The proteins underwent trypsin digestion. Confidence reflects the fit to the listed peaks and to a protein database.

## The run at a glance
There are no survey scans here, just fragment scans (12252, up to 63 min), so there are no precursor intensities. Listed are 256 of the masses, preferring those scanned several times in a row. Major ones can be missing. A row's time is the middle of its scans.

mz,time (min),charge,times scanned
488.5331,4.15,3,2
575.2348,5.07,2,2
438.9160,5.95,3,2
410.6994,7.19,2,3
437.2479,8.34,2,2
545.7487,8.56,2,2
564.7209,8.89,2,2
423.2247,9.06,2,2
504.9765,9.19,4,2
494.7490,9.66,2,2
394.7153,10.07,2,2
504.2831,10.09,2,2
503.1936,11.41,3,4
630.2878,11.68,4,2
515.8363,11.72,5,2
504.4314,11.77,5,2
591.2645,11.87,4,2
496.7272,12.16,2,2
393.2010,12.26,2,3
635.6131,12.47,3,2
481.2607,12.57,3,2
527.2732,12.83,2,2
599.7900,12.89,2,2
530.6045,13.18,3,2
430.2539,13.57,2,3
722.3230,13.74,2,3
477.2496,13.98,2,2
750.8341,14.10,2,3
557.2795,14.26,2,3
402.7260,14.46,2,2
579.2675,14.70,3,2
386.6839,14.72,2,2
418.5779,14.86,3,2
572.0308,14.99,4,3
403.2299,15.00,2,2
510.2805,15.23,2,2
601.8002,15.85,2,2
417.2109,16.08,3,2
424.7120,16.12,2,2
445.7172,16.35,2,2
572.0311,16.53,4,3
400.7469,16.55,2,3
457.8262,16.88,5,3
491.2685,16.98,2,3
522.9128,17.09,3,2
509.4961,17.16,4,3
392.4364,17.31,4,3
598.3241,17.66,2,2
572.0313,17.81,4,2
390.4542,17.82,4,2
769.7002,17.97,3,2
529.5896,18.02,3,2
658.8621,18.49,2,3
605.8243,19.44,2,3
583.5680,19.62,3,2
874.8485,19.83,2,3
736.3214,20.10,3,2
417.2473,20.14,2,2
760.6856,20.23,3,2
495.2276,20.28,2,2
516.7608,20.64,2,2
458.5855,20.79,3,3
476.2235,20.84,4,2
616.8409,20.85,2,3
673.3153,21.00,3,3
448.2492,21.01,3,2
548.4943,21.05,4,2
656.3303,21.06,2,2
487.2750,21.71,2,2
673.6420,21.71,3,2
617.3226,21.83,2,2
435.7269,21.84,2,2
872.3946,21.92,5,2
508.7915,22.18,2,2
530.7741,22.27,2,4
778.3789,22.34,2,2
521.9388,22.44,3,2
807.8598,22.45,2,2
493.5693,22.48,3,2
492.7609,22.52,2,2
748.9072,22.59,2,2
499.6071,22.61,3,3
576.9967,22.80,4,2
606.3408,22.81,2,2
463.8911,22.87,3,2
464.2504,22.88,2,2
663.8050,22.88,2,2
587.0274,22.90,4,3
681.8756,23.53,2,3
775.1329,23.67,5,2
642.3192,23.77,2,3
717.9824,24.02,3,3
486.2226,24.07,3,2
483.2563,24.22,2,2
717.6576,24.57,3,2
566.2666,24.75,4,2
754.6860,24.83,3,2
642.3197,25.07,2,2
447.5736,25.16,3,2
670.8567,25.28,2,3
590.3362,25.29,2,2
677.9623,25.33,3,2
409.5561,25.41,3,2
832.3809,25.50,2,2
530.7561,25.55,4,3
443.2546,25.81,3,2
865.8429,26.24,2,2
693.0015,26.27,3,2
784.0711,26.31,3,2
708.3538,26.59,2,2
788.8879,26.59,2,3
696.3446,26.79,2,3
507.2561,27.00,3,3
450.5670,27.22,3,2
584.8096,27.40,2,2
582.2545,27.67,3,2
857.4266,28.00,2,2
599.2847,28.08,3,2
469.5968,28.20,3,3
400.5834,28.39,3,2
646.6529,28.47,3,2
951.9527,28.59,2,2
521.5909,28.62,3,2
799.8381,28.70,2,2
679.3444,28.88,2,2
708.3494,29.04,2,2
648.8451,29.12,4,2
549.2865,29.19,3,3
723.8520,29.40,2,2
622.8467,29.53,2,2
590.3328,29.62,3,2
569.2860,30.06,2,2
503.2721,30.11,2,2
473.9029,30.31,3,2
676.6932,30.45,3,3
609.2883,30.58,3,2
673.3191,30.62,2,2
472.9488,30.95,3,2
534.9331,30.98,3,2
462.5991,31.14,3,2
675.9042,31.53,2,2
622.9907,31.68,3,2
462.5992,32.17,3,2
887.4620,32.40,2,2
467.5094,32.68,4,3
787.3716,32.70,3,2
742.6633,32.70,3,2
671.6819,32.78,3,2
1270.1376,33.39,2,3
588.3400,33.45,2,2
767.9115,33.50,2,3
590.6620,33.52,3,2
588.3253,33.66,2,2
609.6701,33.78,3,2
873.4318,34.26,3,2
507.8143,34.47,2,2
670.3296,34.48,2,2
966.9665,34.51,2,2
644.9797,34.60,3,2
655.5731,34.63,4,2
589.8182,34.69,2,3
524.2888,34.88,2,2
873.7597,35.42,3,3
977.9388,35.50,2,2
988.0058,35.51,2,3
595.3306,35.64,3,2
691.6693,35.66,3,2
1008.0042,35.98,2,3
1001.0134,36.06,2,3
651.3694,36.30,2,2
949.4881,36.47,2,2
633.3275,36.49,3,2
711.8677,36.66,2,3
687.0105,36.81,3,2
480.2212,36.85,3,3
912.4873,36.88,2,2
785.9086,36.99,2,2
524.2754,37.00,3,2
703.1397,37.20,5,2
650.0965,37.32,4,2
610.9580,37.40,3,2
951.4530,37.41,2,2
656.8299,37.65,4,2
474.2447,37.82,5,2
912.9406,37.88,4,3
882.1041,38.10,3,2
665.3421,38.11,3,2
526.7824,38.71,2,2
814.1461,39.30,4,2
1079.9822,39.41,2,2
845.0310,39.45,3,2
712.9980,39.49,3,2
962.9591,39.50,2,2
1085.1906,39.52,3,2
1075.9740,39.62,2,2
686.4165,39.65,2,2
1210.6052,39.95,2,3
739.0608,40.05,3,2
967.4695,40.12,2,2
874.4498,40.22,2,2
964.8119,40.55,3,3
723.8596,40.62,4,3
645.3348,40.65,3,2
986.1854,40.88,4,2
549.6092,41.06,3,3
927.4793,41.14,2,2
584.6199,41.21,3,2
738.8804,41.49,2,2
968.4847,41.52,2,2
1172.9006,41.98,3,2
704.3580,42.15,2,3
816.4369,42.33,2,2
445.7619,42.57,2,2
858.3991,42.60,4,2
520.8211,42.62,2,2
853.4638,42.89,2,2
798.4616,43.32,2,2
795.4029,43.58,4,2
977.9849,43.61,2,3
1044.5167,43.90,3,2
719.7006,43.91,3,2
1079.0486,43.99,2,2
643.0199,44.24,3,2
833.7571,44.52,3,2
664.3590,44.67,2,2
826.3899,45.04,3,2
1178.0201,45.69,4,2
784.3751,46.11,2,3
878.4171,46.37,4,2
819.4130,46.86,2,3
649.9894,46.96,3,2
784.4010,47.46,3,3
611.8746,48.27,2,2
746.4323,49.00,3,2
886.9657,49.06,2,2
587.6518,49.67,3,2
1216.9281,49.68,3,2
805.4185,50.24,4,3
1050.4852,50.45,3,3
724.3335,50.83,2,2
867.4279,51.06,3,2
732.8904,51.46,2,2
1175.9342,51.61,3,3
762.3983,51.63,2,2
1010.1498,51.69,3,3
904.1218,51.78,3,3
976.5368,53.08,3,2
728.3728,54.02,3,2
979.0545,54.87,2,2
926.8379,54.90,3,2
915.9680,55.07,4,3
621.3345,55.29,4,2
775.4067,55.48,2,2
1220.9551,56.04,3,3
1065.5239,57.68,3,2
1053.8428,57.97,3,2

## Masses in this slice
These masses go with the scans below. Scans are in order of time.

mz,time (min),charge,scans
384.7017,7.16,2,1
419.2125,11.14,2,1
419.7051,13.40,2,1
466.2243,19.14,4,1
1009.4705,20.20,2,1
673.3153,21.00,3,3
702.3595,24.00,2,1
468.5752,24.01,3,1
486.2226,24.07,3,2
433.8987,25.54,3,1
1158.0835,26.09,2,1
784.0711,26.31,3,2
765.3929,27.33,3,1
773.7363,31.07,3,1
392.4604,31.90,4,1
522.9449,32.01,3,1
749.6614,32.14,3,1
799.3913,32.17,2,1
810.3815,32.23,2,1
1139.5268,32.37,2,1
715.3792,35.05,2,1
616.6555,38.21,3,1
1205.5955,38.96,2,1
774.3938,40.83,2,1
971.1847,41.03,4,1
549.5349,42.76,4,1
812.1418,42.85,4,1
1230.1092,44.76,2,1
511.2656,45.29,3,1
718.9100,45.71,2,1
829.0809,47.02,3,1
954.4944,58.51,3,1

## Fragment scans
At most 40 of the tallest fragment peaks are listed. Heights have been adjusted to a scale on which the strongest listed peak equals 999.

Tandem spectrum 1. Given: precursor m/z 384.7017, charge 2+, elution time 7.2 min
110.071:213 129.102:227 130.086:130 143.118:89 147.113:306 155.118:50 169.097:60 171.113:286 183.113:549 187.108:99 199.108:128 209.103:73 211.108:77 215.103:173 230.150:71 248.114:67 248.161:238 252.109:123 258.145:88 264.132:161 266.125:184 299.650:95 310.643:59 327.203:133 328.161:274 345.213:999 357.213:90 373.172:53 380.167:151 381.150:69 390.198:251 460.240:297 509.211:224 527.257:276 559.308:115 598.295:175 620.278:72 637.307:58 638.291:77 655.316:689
Top hit: LGAHNEK 99%
Fragment matches:
y1	147.113
y3	390.198
y4	527.257
y4^2+	264.132
y5	598.295
y5^2+	299.650
y6	655.316
y6^2+	328.161
b2	171.113
y1-H2O	129.102
y1-NH3	130.086
y2-H2O	258.145
y3-NH3	373.172
y6-H2O	637.307
y6-NH3	638.291
a2	143.118
internal AH	209.103
internal HN	252.109
internal GAH	266.125
internal GAHN	380.167
internal HNE	381.150
imm(H)	110.071

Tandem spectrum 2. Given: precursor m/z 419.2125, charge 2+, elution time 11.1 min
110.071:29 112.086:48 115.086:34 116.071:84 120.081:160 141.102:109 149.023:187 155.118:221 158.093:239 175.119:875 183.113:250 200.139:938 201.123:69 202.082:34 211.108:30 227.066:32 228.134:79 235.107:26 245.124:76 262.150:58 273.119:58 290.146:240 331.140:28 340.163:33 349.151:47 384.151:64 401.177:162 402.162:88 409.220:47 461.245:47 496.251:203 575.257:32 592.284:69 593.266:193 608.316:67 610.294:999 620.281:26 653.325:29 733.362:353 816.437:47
Top hit: NINSFSR 99%
Fragment matches:
y1	175.119
y2	262.150
y3	409.220
y4	496.251
y5	610.294
b2	228.134
y1-NH3	158.093
y2-NH3	245.124
y5-H2O	592.284
y5-NH3	593.266
b2-NH3	211.108
a2	200.139
internal NS	202.082
internal SF	235.107
internal NSF-H2O	331.140
internal NSF	349.151
imm(R-NH3)	112.086
imm(F)	120.081

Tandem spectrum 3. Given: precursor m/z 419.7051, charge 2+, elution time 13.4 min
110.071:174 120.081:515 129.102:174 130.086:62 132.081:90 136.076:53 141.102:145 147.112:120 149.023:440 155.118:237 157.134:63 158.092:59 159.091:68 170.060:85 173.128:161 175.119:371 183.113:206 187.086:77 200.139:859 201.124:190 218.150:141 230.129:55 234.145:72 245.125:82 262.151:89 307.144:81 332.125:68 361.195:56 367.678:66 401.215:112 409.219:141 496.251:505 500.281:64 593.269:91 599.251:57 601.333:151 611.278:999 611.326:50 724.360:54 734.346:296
Against scan 2, this peptide measures about 0.99 Da heavier. Recurring here: scan 2's y1, y2, y3 and y4. Moved by the same mass: scan 2's y5 to 611.278.
Top hit: NIN(deam)SFSR 99%
Fragment matches:
y1	175.119
y2	262.151
y3	409.219
y4	496.251
y5	611.278
y6	724.360
y1-NH3	158.092
y2-NH3	245.125
y5-H2O	593.269
a2	200.139
imm(F)	120.081

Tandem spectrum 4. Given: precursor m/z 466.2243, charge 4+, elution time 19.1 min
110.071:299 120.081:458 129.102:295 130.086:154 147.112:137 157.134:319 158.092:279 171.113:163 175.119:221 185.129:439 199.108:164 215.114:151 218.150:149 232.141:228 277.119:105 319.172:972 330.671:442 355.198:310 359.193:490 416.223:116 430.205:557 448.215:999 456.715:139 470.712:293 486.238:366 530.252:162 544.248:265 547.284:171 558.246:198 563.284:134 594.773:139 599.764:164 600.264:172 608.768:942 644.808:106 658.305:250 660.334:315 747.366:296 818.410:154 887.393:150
Top hit: TPMKDETHFEVVESGR 99%
Fragment matches:
y1	175.119
y2	232.141
y3	319.172
y4	448.215
y5	547.284
b2	199.108
b8^2+	470.712
b9^2+	544.248
b10^2+	608.768
b11^2+	658.305
y1-NH3	158.092
y2-NH3	215.114
y4-H2O	430.205
y5-NH3	530.252
b10-H2O^2+	599.764
a2	171.113
internal FE	277.119
imm(H)	110.071
imm(F)	120.081
b10-H2O^2+ M+1	600.264
Likely co-fragmented peptide: LASPGFPDK, charge 2, m/z 466.25; its peaks: y1 147.112, b2 185.129, y3 359.193, y5 563.284, y6 660.334, y7 747.366, y8 818.410

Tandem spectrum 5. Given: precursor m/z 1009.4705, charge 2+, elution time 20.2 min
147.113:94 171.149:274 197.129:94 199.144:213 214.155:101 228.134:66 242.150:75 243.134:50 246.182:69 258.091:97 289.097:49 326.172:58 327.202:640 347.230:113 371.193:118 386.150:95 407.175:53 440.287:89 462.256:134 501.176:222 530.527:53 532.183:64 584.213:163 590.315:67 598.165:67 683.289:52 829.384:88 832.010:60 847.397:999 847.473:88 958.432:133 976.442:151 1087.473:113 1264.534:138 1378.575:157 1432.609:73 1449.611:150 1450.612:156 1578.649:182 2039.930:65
Top hit: VVQLEANC(cam)QEPC(cam)QDTVK 99%
Fragment matches:
y1	147.113
y2	246.182
y3	347.230
y4	462.256
y5	590.315
y7	847.397
y8	976.442
y10	1264.534
y11	1378.575
y12	1449.611
y13	1578.649
b2	199.144
b3	327.202
b4	440.287
y7-H2O	829.384
y8-H2O	958.432
y9-NH3	1087.473
a2	171.149
internal QL-CO	214.155
internal VQ	228.134
internal QL	242.150
internal LE	243.134
internal PC(cam)	258.091
internal C(cam)Q	289.097
internal QLE	371.193
internal PC(cam)Q	386.150
internal PC(cam)QD	501.176
internal NC(cam)QE	532.183
y12 M+1	1450.612

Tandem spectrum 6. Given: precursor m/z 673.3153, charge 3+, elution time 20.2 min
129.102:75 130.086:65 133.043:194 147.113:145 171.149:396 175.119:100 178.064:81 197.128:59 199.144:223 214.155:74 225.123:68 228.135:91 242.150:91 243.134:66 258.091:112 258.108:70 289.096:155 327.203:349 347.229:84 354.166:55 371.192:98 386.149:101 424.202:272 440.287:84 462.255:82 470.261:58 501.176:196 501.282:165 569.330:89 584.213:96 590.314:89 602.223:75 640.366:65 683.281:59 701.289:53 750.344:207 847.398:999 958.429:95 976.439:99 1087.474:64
Same neutral mass as scan 5, in a different charge state and at about the same time. The peaks in common include scan 5's b3, b4, y1, y3, y4, y5, y7 and y8.
Top hit: VVQLEANC(cam)QEPC(cam)QDTVK 99%
Fragment matches:
y1	147.113
y3	347.229
y4	462.255
y5	590.314
y6	750.344
y7	847.398
y7^2+	424.202
y8	976.439
b2	199.144
b3	327.203
b4	440.287
b5	569.330
b6	640.366
y1-H2O	129.102
y1-NH3	130.086
y8-H2O	958.429
y9-NH3	1087.474
a2	171.149
internal QL-CO	214.155
internal LE-H2O	225.123
internal VQ	228.135
internal QL	242.150
internal LE	243.134
internal PC(cam)	258.091
internal QE	258.108
internal C(cam)Q	289.096
internal QLE	371.192
internal PC(cam)Q	386.149
internal VQLE	470.261
internal PC(cam)QD	501.176
internal PC(cam)QDT	602.223
internal PC(cam)QDTV	701.289
imm(C(cam))	133.043

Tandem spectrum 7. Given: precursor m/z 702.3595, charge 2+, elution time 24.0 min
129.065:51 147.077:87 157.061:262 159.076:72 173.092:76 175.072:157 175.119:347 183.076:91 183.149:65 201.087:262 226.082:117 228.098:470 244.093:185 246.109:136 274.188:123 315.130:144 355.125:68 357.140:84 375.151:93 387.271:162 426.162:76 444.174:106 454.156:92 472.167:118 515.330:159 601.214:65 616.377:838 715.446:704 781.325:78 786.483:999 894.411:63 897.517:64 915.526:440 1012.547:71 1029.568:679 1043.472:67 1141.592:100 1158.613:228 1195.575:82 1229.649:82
Top hit: SSAENEAVTQLVR 99%
Fragment matches:
y1	175.119
y2	274.188
y3	387.271
y4	515.330
y5	616.377
y6	715.446
y7	786.483
y8	915.526
y9	1029.568
y10	1158.613
y11	1229.649
b2	175.072
b3	246.109
b4	375.151
y8-H2O	897.517
y9-NH3	1012.547
y10-NH3	1141.592
b2-H2O	157.061
b3-H2O	228.098
b4-H2O	357.140
b5-NH3	472.167
b6-NH3	601.214
a2	147.077
internal SA	159.076
internal AE-CO	173.092
internal AE-H2O	183.076
internal AE	201.087
internal EN-H2O	226.082
internal EN	244.093
internal AEN	315.130
internal AENE	444.174

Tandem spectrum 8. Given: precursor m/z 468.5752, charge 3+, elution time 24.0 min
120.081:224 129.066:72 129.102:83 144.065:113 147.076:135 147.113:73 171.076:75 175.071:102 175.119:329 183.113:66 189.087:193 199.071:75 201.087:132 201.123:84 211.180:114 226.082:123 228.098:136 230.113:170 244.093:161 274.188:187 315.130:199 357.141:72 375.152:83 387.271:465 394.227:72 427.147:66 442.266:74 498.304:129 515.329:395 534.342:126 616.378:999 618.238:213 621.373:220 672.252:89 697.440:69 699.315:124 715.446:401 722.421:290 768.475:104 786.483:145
Same neutral mass as scan 7, in a different charge state and at about the same time. The peaks in common include scan 7's b4, y1, y2, y3, y4, y5, y6 and y7.
Top hit: SSAENEAVTQLVR 99%
Fragment matches:
y1	175.119
y2	274.188
y3	387.271
y4	515.329
y5	616.378
y6	715.446
y7	786.483
b2	175.071
b4	375.152
b6	618.238
y4-NH3	498.304
y6-H2O	697.440
y7-H2O	768.475
b3-H2O	228.098
b4-H2O	357.141
b7-NH3	672.252
a2	147.076
internal VT-H2O	183.113
internal AE	201.087
internal VT	201.123
internal EN-H2O	226.082
internal TQ	230.113
internal EN	244.093
internal AEN	315.130
internal VTQL	442.266

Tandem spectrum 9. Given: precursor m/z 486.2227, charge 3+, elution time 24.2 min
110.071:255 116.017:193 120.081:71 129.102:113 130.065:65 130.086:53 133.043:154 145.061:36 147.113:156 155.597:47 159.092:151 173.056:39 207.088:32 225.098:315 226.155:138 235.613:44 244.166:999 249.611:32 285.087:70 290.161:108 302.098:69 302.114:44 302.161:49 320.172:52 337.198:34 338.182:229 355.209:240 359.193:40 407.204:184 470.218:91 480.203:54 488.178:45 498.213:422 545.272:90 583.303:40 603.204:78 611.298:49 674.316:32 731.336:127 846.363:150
Top hit: HSIC(cam)IN(deam)GEWDPK 99%
Fragment matches:
y1	147.113
y2	244.166
y3	359.193
y4	545.272
y5	674.316
y6	731.336
y7	846.363
b2	225.098
b3	338.182
b4	498.213
b4^2+	249.611
b5	611.298
y1-H2O	129.102
y1-NH3	130.086
y2-H2O	226.155
b2-H2O	207.088
b3-H2O	320.172
b4-H2O	480.203
a4	470.218
a5	583.303
internal N(deam)G-CO	145.061
internal N(deam)G	173.056
internal N(deam)GE	302.098
internal WD	302.114
internal N(deam)GEW	488.178
imm(H)	110.071
imm(C(cam))	133.043
imm(W)	159.092

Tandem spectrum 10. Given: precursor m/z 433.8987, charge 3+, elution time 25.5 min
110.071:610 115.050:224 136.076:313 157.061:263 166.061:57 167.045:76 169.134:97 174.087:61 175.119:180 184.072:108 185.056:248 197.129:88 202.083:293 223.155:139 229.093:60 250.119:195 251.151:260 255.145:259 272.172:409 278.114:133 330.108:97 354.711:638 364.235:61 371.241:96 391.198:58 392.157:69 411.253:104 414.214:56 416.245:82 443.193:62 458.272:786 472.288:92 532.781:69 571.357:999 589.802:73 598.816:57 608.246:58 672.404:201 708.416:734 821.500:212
Top hit: SNNYLHLSVPR 99%
Fragment matches:
y1	175.119
y2	272.172
y3	371.241
y4	458.272
y5	571.357
y6	708.416
y6^2+	354.711
y7	821.500
y7^2+	411.253
b2	202.083
y2-NH3	255.145
b2-H2O	184.072
b2-NH3	185.056
a2	174.087
internal VP-CO	169.134
internal VP	197.129
internal LH-CO	223.155
internal NN	229.093
internal NY-CO	250.119
internal LH	251.151
internal NY	278.114
internal LHL	364.235
internal NYL	391.198
internal NNY	392.157
internal YLH	414.214
imm(H)	110.071
imm(Y)	136.076

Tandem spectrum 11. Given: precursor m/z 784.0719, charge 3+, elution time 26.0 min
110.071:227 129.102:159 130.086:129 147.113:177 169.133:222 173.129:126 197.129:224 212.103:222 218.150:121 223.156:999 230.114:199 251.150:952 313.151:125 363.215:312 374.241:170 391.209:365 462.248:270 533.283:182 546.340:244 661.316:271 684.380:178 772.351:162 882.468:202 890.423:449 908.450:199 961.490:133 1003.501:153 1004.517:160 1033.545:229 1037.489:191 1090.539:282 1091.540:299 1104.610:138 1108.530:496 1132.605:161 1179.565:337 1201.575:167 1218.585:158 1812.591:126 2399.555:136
Top hit: HIPVVTQGSNVQSLTQD(cam)DGVAK 35%; HIPVVTQGSNVQSLTQDD(cam)GVAK 35%; something else 30%
Same sequence; the site is what is uncertain.
Fragment matches under the best match:
y1	147.113
y2	218.150
y4	374.241
y6	661.316
y8	890.423
y9	1003.501
y10	1090.539
b2	251.150
b5	546.340
b10	1033.545
b11	1132.605
y1-H2O	129.102
y1-NH3	130.086
y7-NH3	772.351
y11-NH3	1201.575
a2	223.156
a11	1104.610
internal PV-CO	169.133
internal PV	197.129
internal TQ-H2O	212.103
internal TQ	230.114
imm(H)	110.071
y10 M+1	1091.540

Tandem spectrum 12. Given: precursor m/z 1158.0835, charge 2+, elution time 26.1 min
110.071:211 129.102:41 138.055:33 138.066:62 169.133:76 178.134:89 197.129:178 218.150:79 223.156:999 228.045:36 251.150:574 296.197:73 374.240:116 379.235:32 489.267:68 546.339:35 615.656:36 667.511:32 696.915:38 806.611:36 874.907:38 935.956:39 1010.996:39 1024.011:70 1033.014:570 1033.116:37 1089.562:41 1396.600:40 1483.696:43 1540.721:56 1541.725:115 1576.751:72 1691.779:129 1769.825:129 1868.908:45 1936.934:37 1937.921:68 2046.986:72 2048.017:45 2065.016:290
Top hit: HIPVVTQGSNVQSLTQDDGVAK and a sodium ion in place of a proton (+21.982 Da), position not fixed by the fragments 40%; something else 60%
Fragment matches:
y2	218.150
y4	374.240
y5	489.267
y14	1483.696
y15	1540.721
y17	1769.825
y18	1868.908
y20	2065.016
y20^2+	1033.014
y21^2+	1089.562
b2	251.150
b5	546.339
y1-H2O	129.102
y20-H2O^2+	1024.011
a2	223.156
internal PV-CO	169.133
internal PV	197.129
internal PVV	296.197
imm(H)	110.071

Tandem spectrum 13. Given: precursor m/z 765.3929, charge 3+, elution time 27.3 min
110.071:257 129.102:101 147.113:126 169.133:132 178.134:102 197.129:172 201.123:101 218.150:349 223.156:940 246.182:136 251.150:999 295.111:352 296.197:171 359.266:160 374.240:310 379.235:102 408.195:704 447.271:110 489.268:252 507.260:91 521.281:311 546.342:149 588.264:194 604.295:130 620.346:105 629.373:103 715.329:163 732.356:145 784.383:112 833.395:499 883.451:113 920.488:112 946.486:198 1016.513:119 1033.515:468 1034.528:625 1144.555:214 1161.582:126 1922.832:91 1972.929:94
Top hit: HIPVVTQ(deam)GSNVQSLTQDDGVAK 55%; HIPVVTQGSN(deam)VQSLTQDDGVAK 40%
Same sequence; the site is what is uncertain.
Fragment matches under the best match:
y1	147.113
y2	218.150
y4	374.240
y5	489.268
y6	604.295
y7	732.356
y8	833.395
y9	946.486
y10	1033.515
y11	1161.582
b2	251.150
b4	447.271
b5	546.342
b9	920.488
b10	1034.528
y1-H2O	129.102
y2-NH3	201.123
y7-NH3	715.329
y8-H2O^2+	408.195
y11-NH3	1144.555
b6-H2O	629.373
b10-H2O	1016.513
a2	223.156
internal PV-CO	169.133
internal PV	197.129
internal PVV	296.197
imm(H)	110.071

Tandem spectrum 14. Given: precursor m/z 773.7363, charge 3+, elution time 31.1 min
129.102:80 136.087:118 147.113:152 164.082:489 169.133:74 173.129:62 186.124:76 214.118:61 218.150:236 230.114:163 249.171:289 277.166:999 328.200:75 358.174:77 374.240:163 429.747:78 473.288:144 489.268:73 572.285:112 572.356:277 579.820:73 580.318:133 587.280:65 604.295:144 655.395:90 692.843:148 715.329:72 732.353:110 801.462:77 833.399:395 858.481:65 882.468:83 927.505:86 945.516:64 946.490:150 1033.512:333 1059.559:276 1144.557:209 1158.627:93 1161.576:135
Top hit: (+26)-HIPVVTQGSNVQSLTQDDGVAK 85%; something else 15%
Fragment matches:
y1	147.113
y2	218.150
y4	374.240
y5	489.268
y6	604.295
y7	732.353
y8	833.399
y9	946.490
y10	1033.512
y11	1161.576
b1	164.082
b2	277.166
b4	473.288
b5	572.356
b7	801.462
b8	858.481
b8^2+	429.747
b9	945.516
b10	1059.559
b11	1158.627
b11^2+	579.820
y1-H2O	129.102
y7-NH3	715.329
y11-NH3	1144.557
y11-H2O^2+	572.285
b6-H2O	655.395
b6-H2O^2+	328.200
b9-H2O	927.505
a1	136.087
a2	249.171
internal NV-CO	186.124
internal NV	214.118
internal TQ	230.114
internal GSNV	358.174

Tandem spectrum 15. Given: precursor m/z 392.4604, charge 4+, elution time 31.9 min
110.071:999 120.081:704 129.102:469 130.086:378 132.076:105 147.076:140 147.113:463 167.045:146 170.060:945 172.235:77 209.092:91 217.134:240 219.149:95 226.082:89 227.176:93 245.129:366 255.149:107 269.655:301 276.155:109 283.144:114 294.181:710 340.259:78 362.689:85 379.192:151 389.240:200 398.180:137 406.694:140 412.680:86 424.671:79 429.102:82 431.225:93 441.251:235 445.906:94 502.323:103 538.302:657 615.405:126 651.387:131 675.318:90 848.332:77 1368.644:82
Top hit: NQNAHTIHLPFFK 90%
Fragment matches:
y1	147.113
y2	294.181
y3	441.251
y4	538.302
y4^2+	269.655
y5	651.387
y1-H2O	129.102
y1-NH3	130.086
b2-NH3	226.082
internal PF-CO	217.134
internal PF	245.129
imm(H)	110.071
imm(F)	120.081

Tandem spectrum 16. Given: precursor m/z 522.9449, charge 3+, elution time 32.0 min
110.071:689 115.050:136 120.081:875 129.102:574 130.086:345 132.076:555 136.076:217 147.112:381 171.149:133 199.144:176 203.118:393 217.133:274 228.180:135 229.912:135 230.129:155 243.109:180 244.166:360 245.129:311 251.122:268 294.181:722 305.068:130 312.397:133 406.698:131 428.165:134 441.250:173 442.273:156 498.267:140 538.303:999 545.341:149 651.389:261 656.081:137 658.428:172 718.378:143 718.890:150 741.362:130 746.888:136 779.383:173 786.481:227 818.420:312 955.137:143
Same neutral mass as scan 15, at another charge and at about the same time. Shared peaks include that scan's y1, y2, y3, y4 and y5.
Top hit: NQNAHTIHLPFFK 99%
Fragment matches:
y1	147.112
y2	294.181
y3	441.250
y4	538.303
y5	651.389
b2	243.109
b7	779.383
y1-H2O	129.102
y1-NH3	130.086
y12-NH3^2+	718.378
internal PF-CO	217.133
internal PF	245.129
imm(H)	110.071
imm(F)	120.081

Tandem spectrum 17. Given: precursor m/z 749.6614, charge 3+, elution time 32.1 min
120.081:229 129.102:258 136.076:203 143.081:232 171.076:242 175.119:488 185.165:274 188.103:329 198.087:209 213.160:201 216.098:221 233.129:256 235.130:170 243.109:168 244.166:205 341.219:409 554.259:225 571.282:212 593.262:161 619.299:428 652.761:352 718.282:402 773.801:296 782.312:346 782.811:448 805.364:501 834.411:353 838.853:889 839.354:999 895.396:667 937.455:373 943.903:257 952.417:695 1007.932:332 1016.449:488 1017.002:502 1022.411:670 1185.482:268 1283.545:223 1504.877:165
Top hit: no peptide assigned

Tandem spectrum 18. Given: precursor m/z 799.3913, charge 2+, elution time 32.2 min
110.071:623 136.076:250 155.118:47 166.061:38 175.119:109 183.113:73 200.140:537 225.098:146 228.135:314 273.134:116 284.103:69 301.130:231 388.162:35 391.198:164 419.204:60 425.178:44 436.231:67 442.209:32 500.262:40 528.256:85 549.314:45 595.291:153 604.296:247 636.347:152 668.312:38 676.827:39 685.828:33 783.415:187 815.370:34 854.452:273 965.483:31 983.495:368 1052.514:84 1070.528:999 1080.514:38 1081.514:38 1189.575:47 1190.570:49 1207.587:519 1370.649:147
Top hit: NLYHSEAFSINFR 99%
Fragment matches:
y1	175.119
y3	436.231
y4	549.314
y5	636.347
y6	783.415
y7	854.452
y8	983.495
y9	1070.528
y10	1207.587
y10^2+	604.296
y11	1370.649
y11^2+	685.828
b2	228.135
b3	391.198
b4	528.256
b7	815.370
y3-NH3	419.204
y8-H2O	965.483
y9-H2O	1052.514
y10-H2O	1189.575
y10-NH3	1190.570
y10-H2O^2+	595.291
y11-H2O^2+	676.827
a2	200.140
a4	500.262
internal HS	225.098
internal YH-CO	273.134
internal YH	301.130
internal YHS	388.162
internal HSEA	425.178
imm(H)	110.071
imm(Y)	136.076

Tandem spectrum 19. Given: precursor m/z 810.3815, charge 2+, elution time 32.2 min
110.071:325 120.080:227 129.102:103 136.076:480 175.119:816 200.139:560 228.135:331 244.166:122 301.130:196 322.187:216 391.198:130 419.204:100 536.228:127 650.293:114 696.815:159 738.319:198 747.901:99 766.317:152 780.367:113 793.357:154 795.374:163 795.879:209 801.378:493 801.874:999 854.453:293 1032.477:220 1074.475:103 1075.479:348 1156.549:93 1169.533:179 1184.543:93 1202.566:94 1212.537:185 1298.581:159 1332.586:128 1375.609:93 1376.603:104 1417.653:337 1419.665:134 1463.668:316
Relative to scan 18, this peptide measures about 21.98 Da heavier. The peaks in common include that scan's b2, b3, y1 and y7. Moved by the same mass, divided by the ion's charge: scan 18's y11^2+ to 696.815.
Top hit: NLYHSEAFSINFR with a sodium ion in place of a proton (+21.982 Da) (unlocalised) 90%
Fragment matches:
y1	175.119
y2	322.187
y7	854.453
y11^2+	696.815
b2	228.135
b3	391.198
b6	766.317
b9^2+	536.228
b10	1184.543
b11	1298.581
y3-NH3	419.204
y9-NH3	1075.479
y10-NH3	1212.537
y11-NH3	1375.609
a2	200.139
a6	738.319
precursor-H2O^2+	801.378
precursor-NH3^2+	801.874
internal YH	301.130
imm(H)	110.071
imm(F)	120.080
imm(Y)	136.076
y11-NH3 M+1	1376.603

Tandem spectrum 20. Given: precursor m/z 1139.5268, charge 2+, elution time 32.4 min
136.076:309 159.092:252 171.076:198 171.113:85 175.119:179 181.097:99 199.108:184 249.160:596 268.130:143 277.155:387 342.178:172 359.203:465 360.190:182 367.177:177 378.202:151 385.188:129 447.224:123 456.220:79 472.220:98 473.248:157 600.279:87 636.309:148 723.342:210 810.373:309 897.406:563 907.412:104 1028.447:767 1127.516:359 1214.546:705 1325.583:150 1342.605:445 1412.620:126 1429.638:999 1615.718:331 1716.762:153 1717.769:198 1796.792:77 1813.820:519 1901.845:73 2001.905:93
Top hit: LYTSPTWSQSVMSSSYNPSR 99%
Fragment matches:
y1	175.119
y3	359.203
y4	473.248
y5	636.309
y6	723.342
y7	810.373
y8	897.406
y9	1028.447
y10	1127.516
y11	1214.546
y12	1342.605
y13	1429.638
y14	1615.718
y15	1716.762
y16	1813.820
y16^2+	907.412
y18	2001.905
b2	277.155
b3	378.202
y3-NH3	342.178
y4-NH3	456.220
y12-NH3	1325.583
y13-NH3	1412.620
y16-NH3	1796.792
b3-H2O	360.190
b4-H2O	447.224
b17-H2O	1901.845
a2	249.160
internal PT-CO	171.113
internal PT-H2O	181.097
internal PT	199.108
internal PTW-H2O	367.177
internal PTW	385.188
internal SPTW	472.220
internal PTWSQ	600.279
imm(Y)	136.076
imm(W)	159.092
y15 M+1	1717.769

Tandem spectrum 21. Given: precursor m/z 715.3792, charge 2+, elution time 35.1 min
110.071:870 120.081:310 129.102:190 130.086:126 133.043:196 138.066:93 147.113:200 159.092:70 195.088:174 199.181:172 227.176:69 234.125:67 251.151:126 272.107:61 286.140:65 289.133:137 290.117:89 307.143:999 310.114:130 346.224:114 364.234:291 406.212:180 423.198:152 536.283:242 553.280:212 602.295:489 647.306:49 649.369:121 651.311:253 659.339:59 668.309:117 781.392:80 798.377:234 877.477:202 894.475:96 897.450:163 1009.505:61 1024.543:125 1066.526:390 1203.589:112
Top hit: ILHGDLIDFVC(cam)K 99%
Fragment matches:
y1	147.113
y2	307.143
y3	406.212
y4	553.280
y5	668.309
y6	781.392
y7	894.475
y8	1009.505
y9	1066.526
y10	1203.589
y10^2+	602.295
b2	227.176
b3	364.234
b5	536.283
b6	649.369
b8	877.477
b9	1024.543
y1-H2O	129.102
y1-NH3	130.086
y2-H2O	289.133
y2-NH3	290.117
b3-H2O	346.224
a2	199.181
internal HG	195.088
internal LH	251.151
internal GDL	286.140
internal HGD	310.114
internal LHGD	423.198
imm(H)	110.071
imm(F)	120.081
imm(C(cam))	133.043

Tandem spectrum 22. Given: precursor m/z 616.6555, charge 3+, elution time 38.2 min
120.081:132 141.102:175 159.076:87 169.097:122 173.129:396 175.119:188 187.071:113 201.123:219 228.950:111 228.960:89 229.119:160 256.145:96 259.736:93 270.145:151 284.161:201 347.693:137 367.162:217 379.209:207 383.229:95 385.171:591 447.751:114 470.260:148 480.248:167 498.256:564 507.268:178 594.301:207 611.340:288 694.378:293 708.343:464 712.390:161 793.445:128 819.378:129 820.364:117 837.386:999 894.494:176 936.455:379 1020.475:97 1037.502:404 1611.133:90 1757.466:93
Top hit: PATDILTVTVENSQGFR 99%
Fragment matches:
y1	175.119
y3	379.209
y4	507.268
y5	594.301
y6	708.343
y7	837.386
y8	936.455
y9	1037.502
b2	169.097
b3	270.145
b4	385.171
b5	498.256
b6	611.340
b7	712.390
y7-H2O	819.378
y7-NH3	820.364
y9-NH3	1020.475
b4-H2O	367.162
b5-H2O	480.248
b7-H2O	694.378
b8-H2O	793.445
b9-H2O	894.494
a2	141.102
a5	470.260
internal TV-CO	173.129
internal TV	201.123
internal DI	229.119
imm(F)	120.081

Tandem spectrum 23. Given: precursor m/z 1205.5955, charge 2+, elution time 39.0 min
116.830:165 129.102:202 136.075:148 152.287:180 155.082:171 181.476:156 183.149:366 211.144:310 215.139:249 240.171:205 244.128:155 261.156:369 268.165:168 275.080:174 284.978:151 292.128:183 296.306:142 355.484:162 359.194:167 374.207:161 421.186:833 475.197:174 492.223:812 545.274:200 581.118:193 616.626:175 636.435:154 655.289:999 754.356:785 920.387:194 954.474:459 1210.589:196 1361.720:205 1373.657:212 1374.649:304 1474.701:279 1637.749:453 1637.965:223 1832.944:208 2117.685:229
Top hit: ITSGFGPIYTYQQSIVYAC(cam)NK 99%
Fragment matches:
y2	261.156
y3	421.186
y4	492.223
y5	655.289
y6	754.356
y8	954.474
y10	1210.589
y11	1373.657
y12	1474.701
y13	1637.749
b2	215.139
b4	359.194
y1-H2O	129.102
y2-NH3	244.128
y4-NH3	475.197
b6-H2O	545.274
internal GP	155.082
internal PI-CO	183.149
internal PI	211.144
internal GPI	268.165
internal C(cam)N	275.080
internal YQ	292.128
internal PIY	374.207
imm(Y)	136.075
y11 M+1	1374.649

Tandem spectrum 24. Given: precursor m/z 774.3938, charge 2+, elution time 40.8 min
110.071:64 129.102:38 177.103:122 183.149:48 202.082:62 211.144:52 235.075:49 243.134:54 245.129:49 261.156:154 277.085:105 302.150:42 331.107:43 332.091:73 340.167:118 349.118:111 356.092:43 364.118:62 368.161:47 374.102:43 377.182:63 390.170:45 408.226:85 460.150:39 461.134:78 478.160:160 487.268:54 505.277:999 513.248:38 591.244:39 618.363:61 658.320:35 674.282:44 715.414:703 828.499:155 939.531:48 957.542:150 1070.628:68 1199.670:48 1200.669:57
Top hit: NSM(ox)EIEIPLPFGGK 99%
Fragment matches:
y3	261.156
y4	408.226
y5	505.277
y6	618.363
y7	715.414
y8	828.499
y9	957.542
y10	1070.628
y11	1199.670
b2	202.082
b3	349.118
b4	478.160
b5	591.244
y1-H2O	129.102
y9-H2O	939.531
b3-H2O	331.107
b3-NH3	332.091
b4-H2O	460.150
b4-NH3	461.134
internal IP-CO	183.149
internal IP	211.144
internal SM(ox)	235.075
internal EI	243.134
internal PF	245.129
internal M(ox)E	277.085
internal PFG	302.150
internal SM(ox)E	364.118
internal M(ox)EI	390.170
y11 M+1	1200.669

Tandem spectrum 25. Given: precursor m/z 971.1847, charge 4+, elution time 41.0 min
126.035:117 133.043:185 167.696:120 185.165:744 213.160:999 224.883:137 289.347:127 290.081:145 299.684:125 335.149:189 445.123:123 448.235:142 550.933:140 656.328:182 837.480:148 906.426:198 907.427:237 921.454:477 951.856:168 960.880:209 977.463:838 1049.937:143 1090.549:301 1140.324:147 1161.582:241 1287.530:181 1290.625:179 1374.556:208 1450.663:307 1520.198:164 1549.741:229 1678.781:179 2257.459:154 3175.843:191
Top hit: VLAPATFHAMC(cam)QQDSC(cam)QQEQVC(cam)EAIASYAHLC(cam)R via the M+2 peak 85%; something else 15%
Fragment matches:
y2	335.149
y3	448.235
y5	656.328
y7	906.426
y8	977.463
y9	1090.549
y10	1161.582
y11	1290.625
y12	1450.663
y13	1549.741
b2	213.160
a2	185.165
internal C(cam)E	290.081
imm(C(cam))	133.043
y7 M+1	907.427

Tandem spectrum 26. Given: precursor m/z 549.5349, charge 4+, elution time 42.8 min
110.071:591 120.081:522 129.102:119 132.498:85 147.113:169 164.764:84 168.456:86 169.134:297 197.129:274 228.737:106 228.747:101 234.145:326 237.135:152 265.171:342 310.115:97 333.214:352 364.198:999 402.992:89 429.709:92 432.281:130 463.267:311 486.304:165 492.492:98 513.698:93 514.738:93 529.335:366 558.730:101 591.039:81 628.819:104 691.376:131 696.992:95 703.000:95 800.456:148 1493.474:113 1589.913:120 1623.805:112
Top hit: (+26)-SLHVLDTFDGHFDGVPVVSK 90%
Fragment matches:
y1	147.113
y2	234.145
y3	333.214
y4	432.281
y5	529.335
y5^2+	265.171
y8	800.456
y12^2+	628.819
b3	364.198
b4	463.267
b6	691.376
y1-H2O	129.102
internal VP-CO	169.134
internal VP	197.129
internal HV	237.135
internal DGH	310.115
imm(H)	110.071
imm(F)	120.081

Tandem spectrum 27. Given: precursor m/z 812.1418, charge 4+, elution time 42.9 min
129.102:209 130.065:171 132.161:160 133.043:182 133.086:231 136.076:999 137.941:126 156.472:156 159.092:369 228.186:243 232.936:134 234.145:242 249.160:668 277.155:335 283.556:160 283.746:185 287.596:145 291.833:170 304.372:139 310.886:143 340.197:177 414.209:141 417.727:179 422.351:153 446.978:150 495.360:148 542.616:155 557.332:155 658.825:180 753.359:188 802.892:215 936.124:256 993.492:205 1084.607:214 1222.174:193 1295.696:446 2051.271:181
Top hit: LYYPSQDDDHSDTLWIPNKEYFLGLSK via the M+1 peak 60%; something else 40%
Fragment matches:
y2	234.145
y9	1084.607
y11	1295.696
b2	277.155
y1-H2O	129.102
a2	249.160
internal PNK	340.197
imm(Y)	136.076
imm(W)	159.092

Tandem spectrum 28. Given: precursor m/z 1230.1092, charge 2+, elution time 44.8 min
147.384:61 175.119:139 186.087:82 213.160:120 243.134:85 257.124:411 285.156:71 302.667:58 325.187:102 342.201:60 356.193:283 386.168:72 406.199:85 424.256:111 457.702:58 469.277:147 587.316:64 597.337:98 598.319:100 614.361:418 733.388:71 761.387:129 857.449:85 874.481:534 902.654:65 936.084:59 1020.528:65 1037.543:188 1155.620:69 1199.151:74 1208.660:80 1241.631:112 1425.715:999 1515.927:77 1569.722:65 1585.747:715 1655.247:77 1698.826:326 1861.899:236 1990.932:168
Top hit: AGQVLEYLC(cam)PSGFYPYPTQIR 99%
Fragment matches:
y1	175.119
y5	614.361
y8	1037.543
y10	1241.631
y12	1425.715
y14	1698.826
y15	1861.899
y16	1990.932
b3	257.124
b4	356.193
b5	469.277
b6	598.319
b7	761.387
b14	1585.747
y5-NH3	597.337
b8-NH3	857.449
a7	733.388
internal GQ	186.087
internal VL	213.160
internal LE	243.134
internal GQV	285.156
internal VLE	342.201
internal LEY	406.199

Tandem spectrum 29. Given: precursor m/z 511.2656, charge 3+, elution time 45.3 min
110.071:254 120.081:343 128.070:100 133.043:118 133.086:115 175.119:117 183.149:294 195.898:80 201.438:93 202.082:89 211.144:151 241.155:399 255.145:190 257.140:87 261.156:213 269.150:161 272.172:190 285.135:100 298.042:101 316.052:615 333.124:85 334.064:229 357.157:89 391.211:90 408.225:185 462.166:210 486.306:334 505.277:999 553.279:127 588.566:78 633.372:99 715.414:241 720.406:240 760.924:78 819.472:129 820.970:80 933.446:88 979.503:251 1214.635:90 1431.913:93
Against scan 24, the neutral mass is about 16.00 Da lighter. The peaks in common include scan 24's b2, y3, y4, y5 and y7. Moved by the same mass: that scan's b3 to 333.124, b4 to 462.166.
Top hit: NSMEIEIPLPFGGK 99%
Fragment matches:
y3	261.156
y4	408.225
y5	505.277
y7	715.414
b2	202.082
b3	333.124
b4	462.166
imm(F)	120.081

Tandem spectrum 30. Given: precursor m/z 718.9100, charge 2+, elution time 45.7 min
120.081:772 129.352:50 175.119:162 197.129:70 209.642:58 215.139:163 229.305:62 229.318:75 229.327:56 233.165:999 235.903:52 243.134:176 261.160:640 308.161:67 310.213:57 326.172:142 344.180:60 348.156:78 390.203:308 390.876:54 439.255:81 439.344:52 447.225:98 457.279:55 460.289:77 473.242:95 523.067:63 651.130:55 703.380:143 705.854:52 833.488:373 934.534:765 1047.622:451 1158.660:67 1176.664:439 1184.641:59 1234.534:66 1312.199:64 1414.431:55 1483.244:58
Top hit: no reliable match

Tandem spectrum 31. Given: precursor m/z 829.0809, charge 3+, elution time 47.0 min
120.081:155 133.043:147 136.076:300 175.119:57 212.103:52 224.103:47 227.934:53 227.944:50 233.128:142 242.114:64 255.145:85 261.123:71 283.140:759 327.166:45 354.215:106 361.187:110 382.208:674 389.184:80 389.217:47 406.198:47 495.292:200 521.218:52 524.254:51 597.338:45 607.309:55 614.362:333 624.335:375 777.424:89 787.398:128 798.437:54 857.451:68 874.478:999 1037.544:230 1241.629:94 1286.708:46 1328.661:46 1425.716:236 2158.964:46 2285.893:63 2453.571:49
Relative to scan 28, this peptide measures about 26.02 Da heavier. Recurring here: scan 28's y1, y5, y8, y10 and y12. Shifted by that mass: scan 28's b3 to 283.140, b4 to 382.208, b5 to 495.292, b6 to 624.335, b7 to 787.398.
Top hit: (+26)-AGQVLEYLC(cam)PSGFYPYPTQIR 90%
Fragment matches:
y1	175.119
y5	614.362
y6	777.424
y6^2+	389.217
y7	874.478
y8	1037.544
y10	1241.629
y11	1328.661
y12	1425.716
b3	283.140
b4	382.208
b5	495.292
b6	624.335
b7	787.398
y5-NH3	597.338
y7-NH3	857.451
b6-NH3	607.309
a3	255.145
a4	354.215
internal PSG-H2O	224.103
internal YP-CO	233.128
internal PSG	242.114
internal YP	261.123
internal PTQ	327.166
internal PSGF	389.184
internal LEY	406.198
imm(F)	120.081
imm(C(cam))	133.043
imm(Y)	136.076

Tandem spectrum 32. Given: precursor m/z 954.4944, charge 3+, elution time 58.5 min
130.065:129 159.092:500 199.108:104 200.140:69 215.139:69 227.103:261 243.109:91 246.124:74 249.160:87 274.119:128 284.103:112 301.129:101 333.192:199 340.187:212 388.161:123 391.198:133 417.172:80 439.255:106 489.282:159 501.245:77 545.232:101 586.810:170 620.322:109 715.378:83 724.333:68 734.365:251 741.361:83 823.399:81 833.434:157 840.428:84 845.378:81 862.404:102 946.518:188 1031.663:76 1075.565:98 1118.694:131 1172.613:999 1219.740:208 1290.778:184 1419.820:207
Top hit: SSQNQFGILTLSWNIPELVNMGVWK 90%
Fragment matches:
y2	333.192
y4	489.282
y5	620.322
y6	734.365
y7	833.434
y8	946.518
y9	1075.565
y10	1172.613
y10^2+	586.810
b4	417.172
b5	545.232
b8	862.404
b8-NH3	845.378
internal PE-CO	199.108
internal LT	215.139
internal PE	227.103
internal QN	243.109
internal SW-CO	246.124
internal SW	274.119
internal WN	301.129
internal IPE	340.187
internal SWN	388.161
internal PELV	439.255
internal LSWN	501.245
imm(W)	159.092

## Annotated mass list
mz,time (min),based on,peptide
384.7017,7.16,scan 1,LGAHNEK
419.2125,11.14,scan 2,NINSFSR
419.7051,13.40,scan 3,NIN(deam)SFSR
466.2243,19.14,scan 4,TPMKDETHFEVVESGR
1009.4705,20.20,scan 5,VVQLEANC(cam)QEPC(cam)QDTVK
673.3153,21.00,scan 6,VVQLEANC(cam)QEPC(cam)QDTVK
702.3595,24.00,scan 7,SSAENEAVTQLVR
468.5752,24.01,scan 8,SSAENEAVTQLVR
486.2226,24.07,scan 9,HSIC(cam)IN(deam)GEWDPK
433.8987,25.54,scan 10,SNNYLHLSVPR
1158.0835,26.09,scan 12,"HIPVVTQGSNVQSLTQDDGVAK plus a sodium ion in place of a proton (+21.982 Da), site not determined (only a guess)"
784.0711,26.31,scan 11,HIPVVTQGSNVQSLTQD(cam)DGVAK (only a guess)
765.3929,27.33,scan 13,HIPVVTQ(deam)GSNVQSLTQDDGVAK (site uncertain)
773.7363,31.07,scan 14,(+26)-HIPVVTQGSNVQSLTQDDGVAK
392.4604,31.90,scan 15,NQNAHTIHLPFFK
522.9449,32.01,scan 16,NQNAHTIHLPFFK
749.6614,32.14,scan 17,no label
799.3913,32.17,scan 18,NLYHSEAFSINFR
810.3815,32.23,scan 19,"NLYHSEAFSINFR and a sodium ion in place of a proton (+21.982 Da), position not fixed by the fragments"
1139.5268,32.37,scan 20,LYTSPTWSQSVMSSSYNPSR
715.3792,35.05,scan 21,ILHGDLIDFVC(cam)K
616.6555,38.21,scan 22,PATDILTVTVENSQGFR
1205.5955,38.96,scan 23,ITSGFGPIYTYQQSIVYAC(cam)NK
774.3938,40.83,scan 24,NSM(ox)EIEIPLPFGGK
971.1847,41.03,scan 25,VLAPATFHAMC(cam)QQDSC(cam)QQEQVC(cam)EAIASYAHLC(cam)R via the M+2 peak
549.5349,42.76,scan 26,(+26)-SLHVLDTFDGHFDGVPVVSK
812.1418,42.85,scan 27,LYYPSQDDDHSDTLWIPNKEYFLGLSK via the M+1 peak (uncertain)
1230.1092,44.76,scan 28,AGQVLEYLC(cam)PSGFYPYPTQIR
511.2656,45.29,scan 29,NSMEIEIPLPFGGK
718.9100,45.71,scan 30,no label
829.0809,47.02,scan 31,(+26)-AGQVLEYLC(cam)PSGFYPYPTQIR
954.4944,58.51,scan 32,SSQNQFGILTLSWNIPELVNMGVWK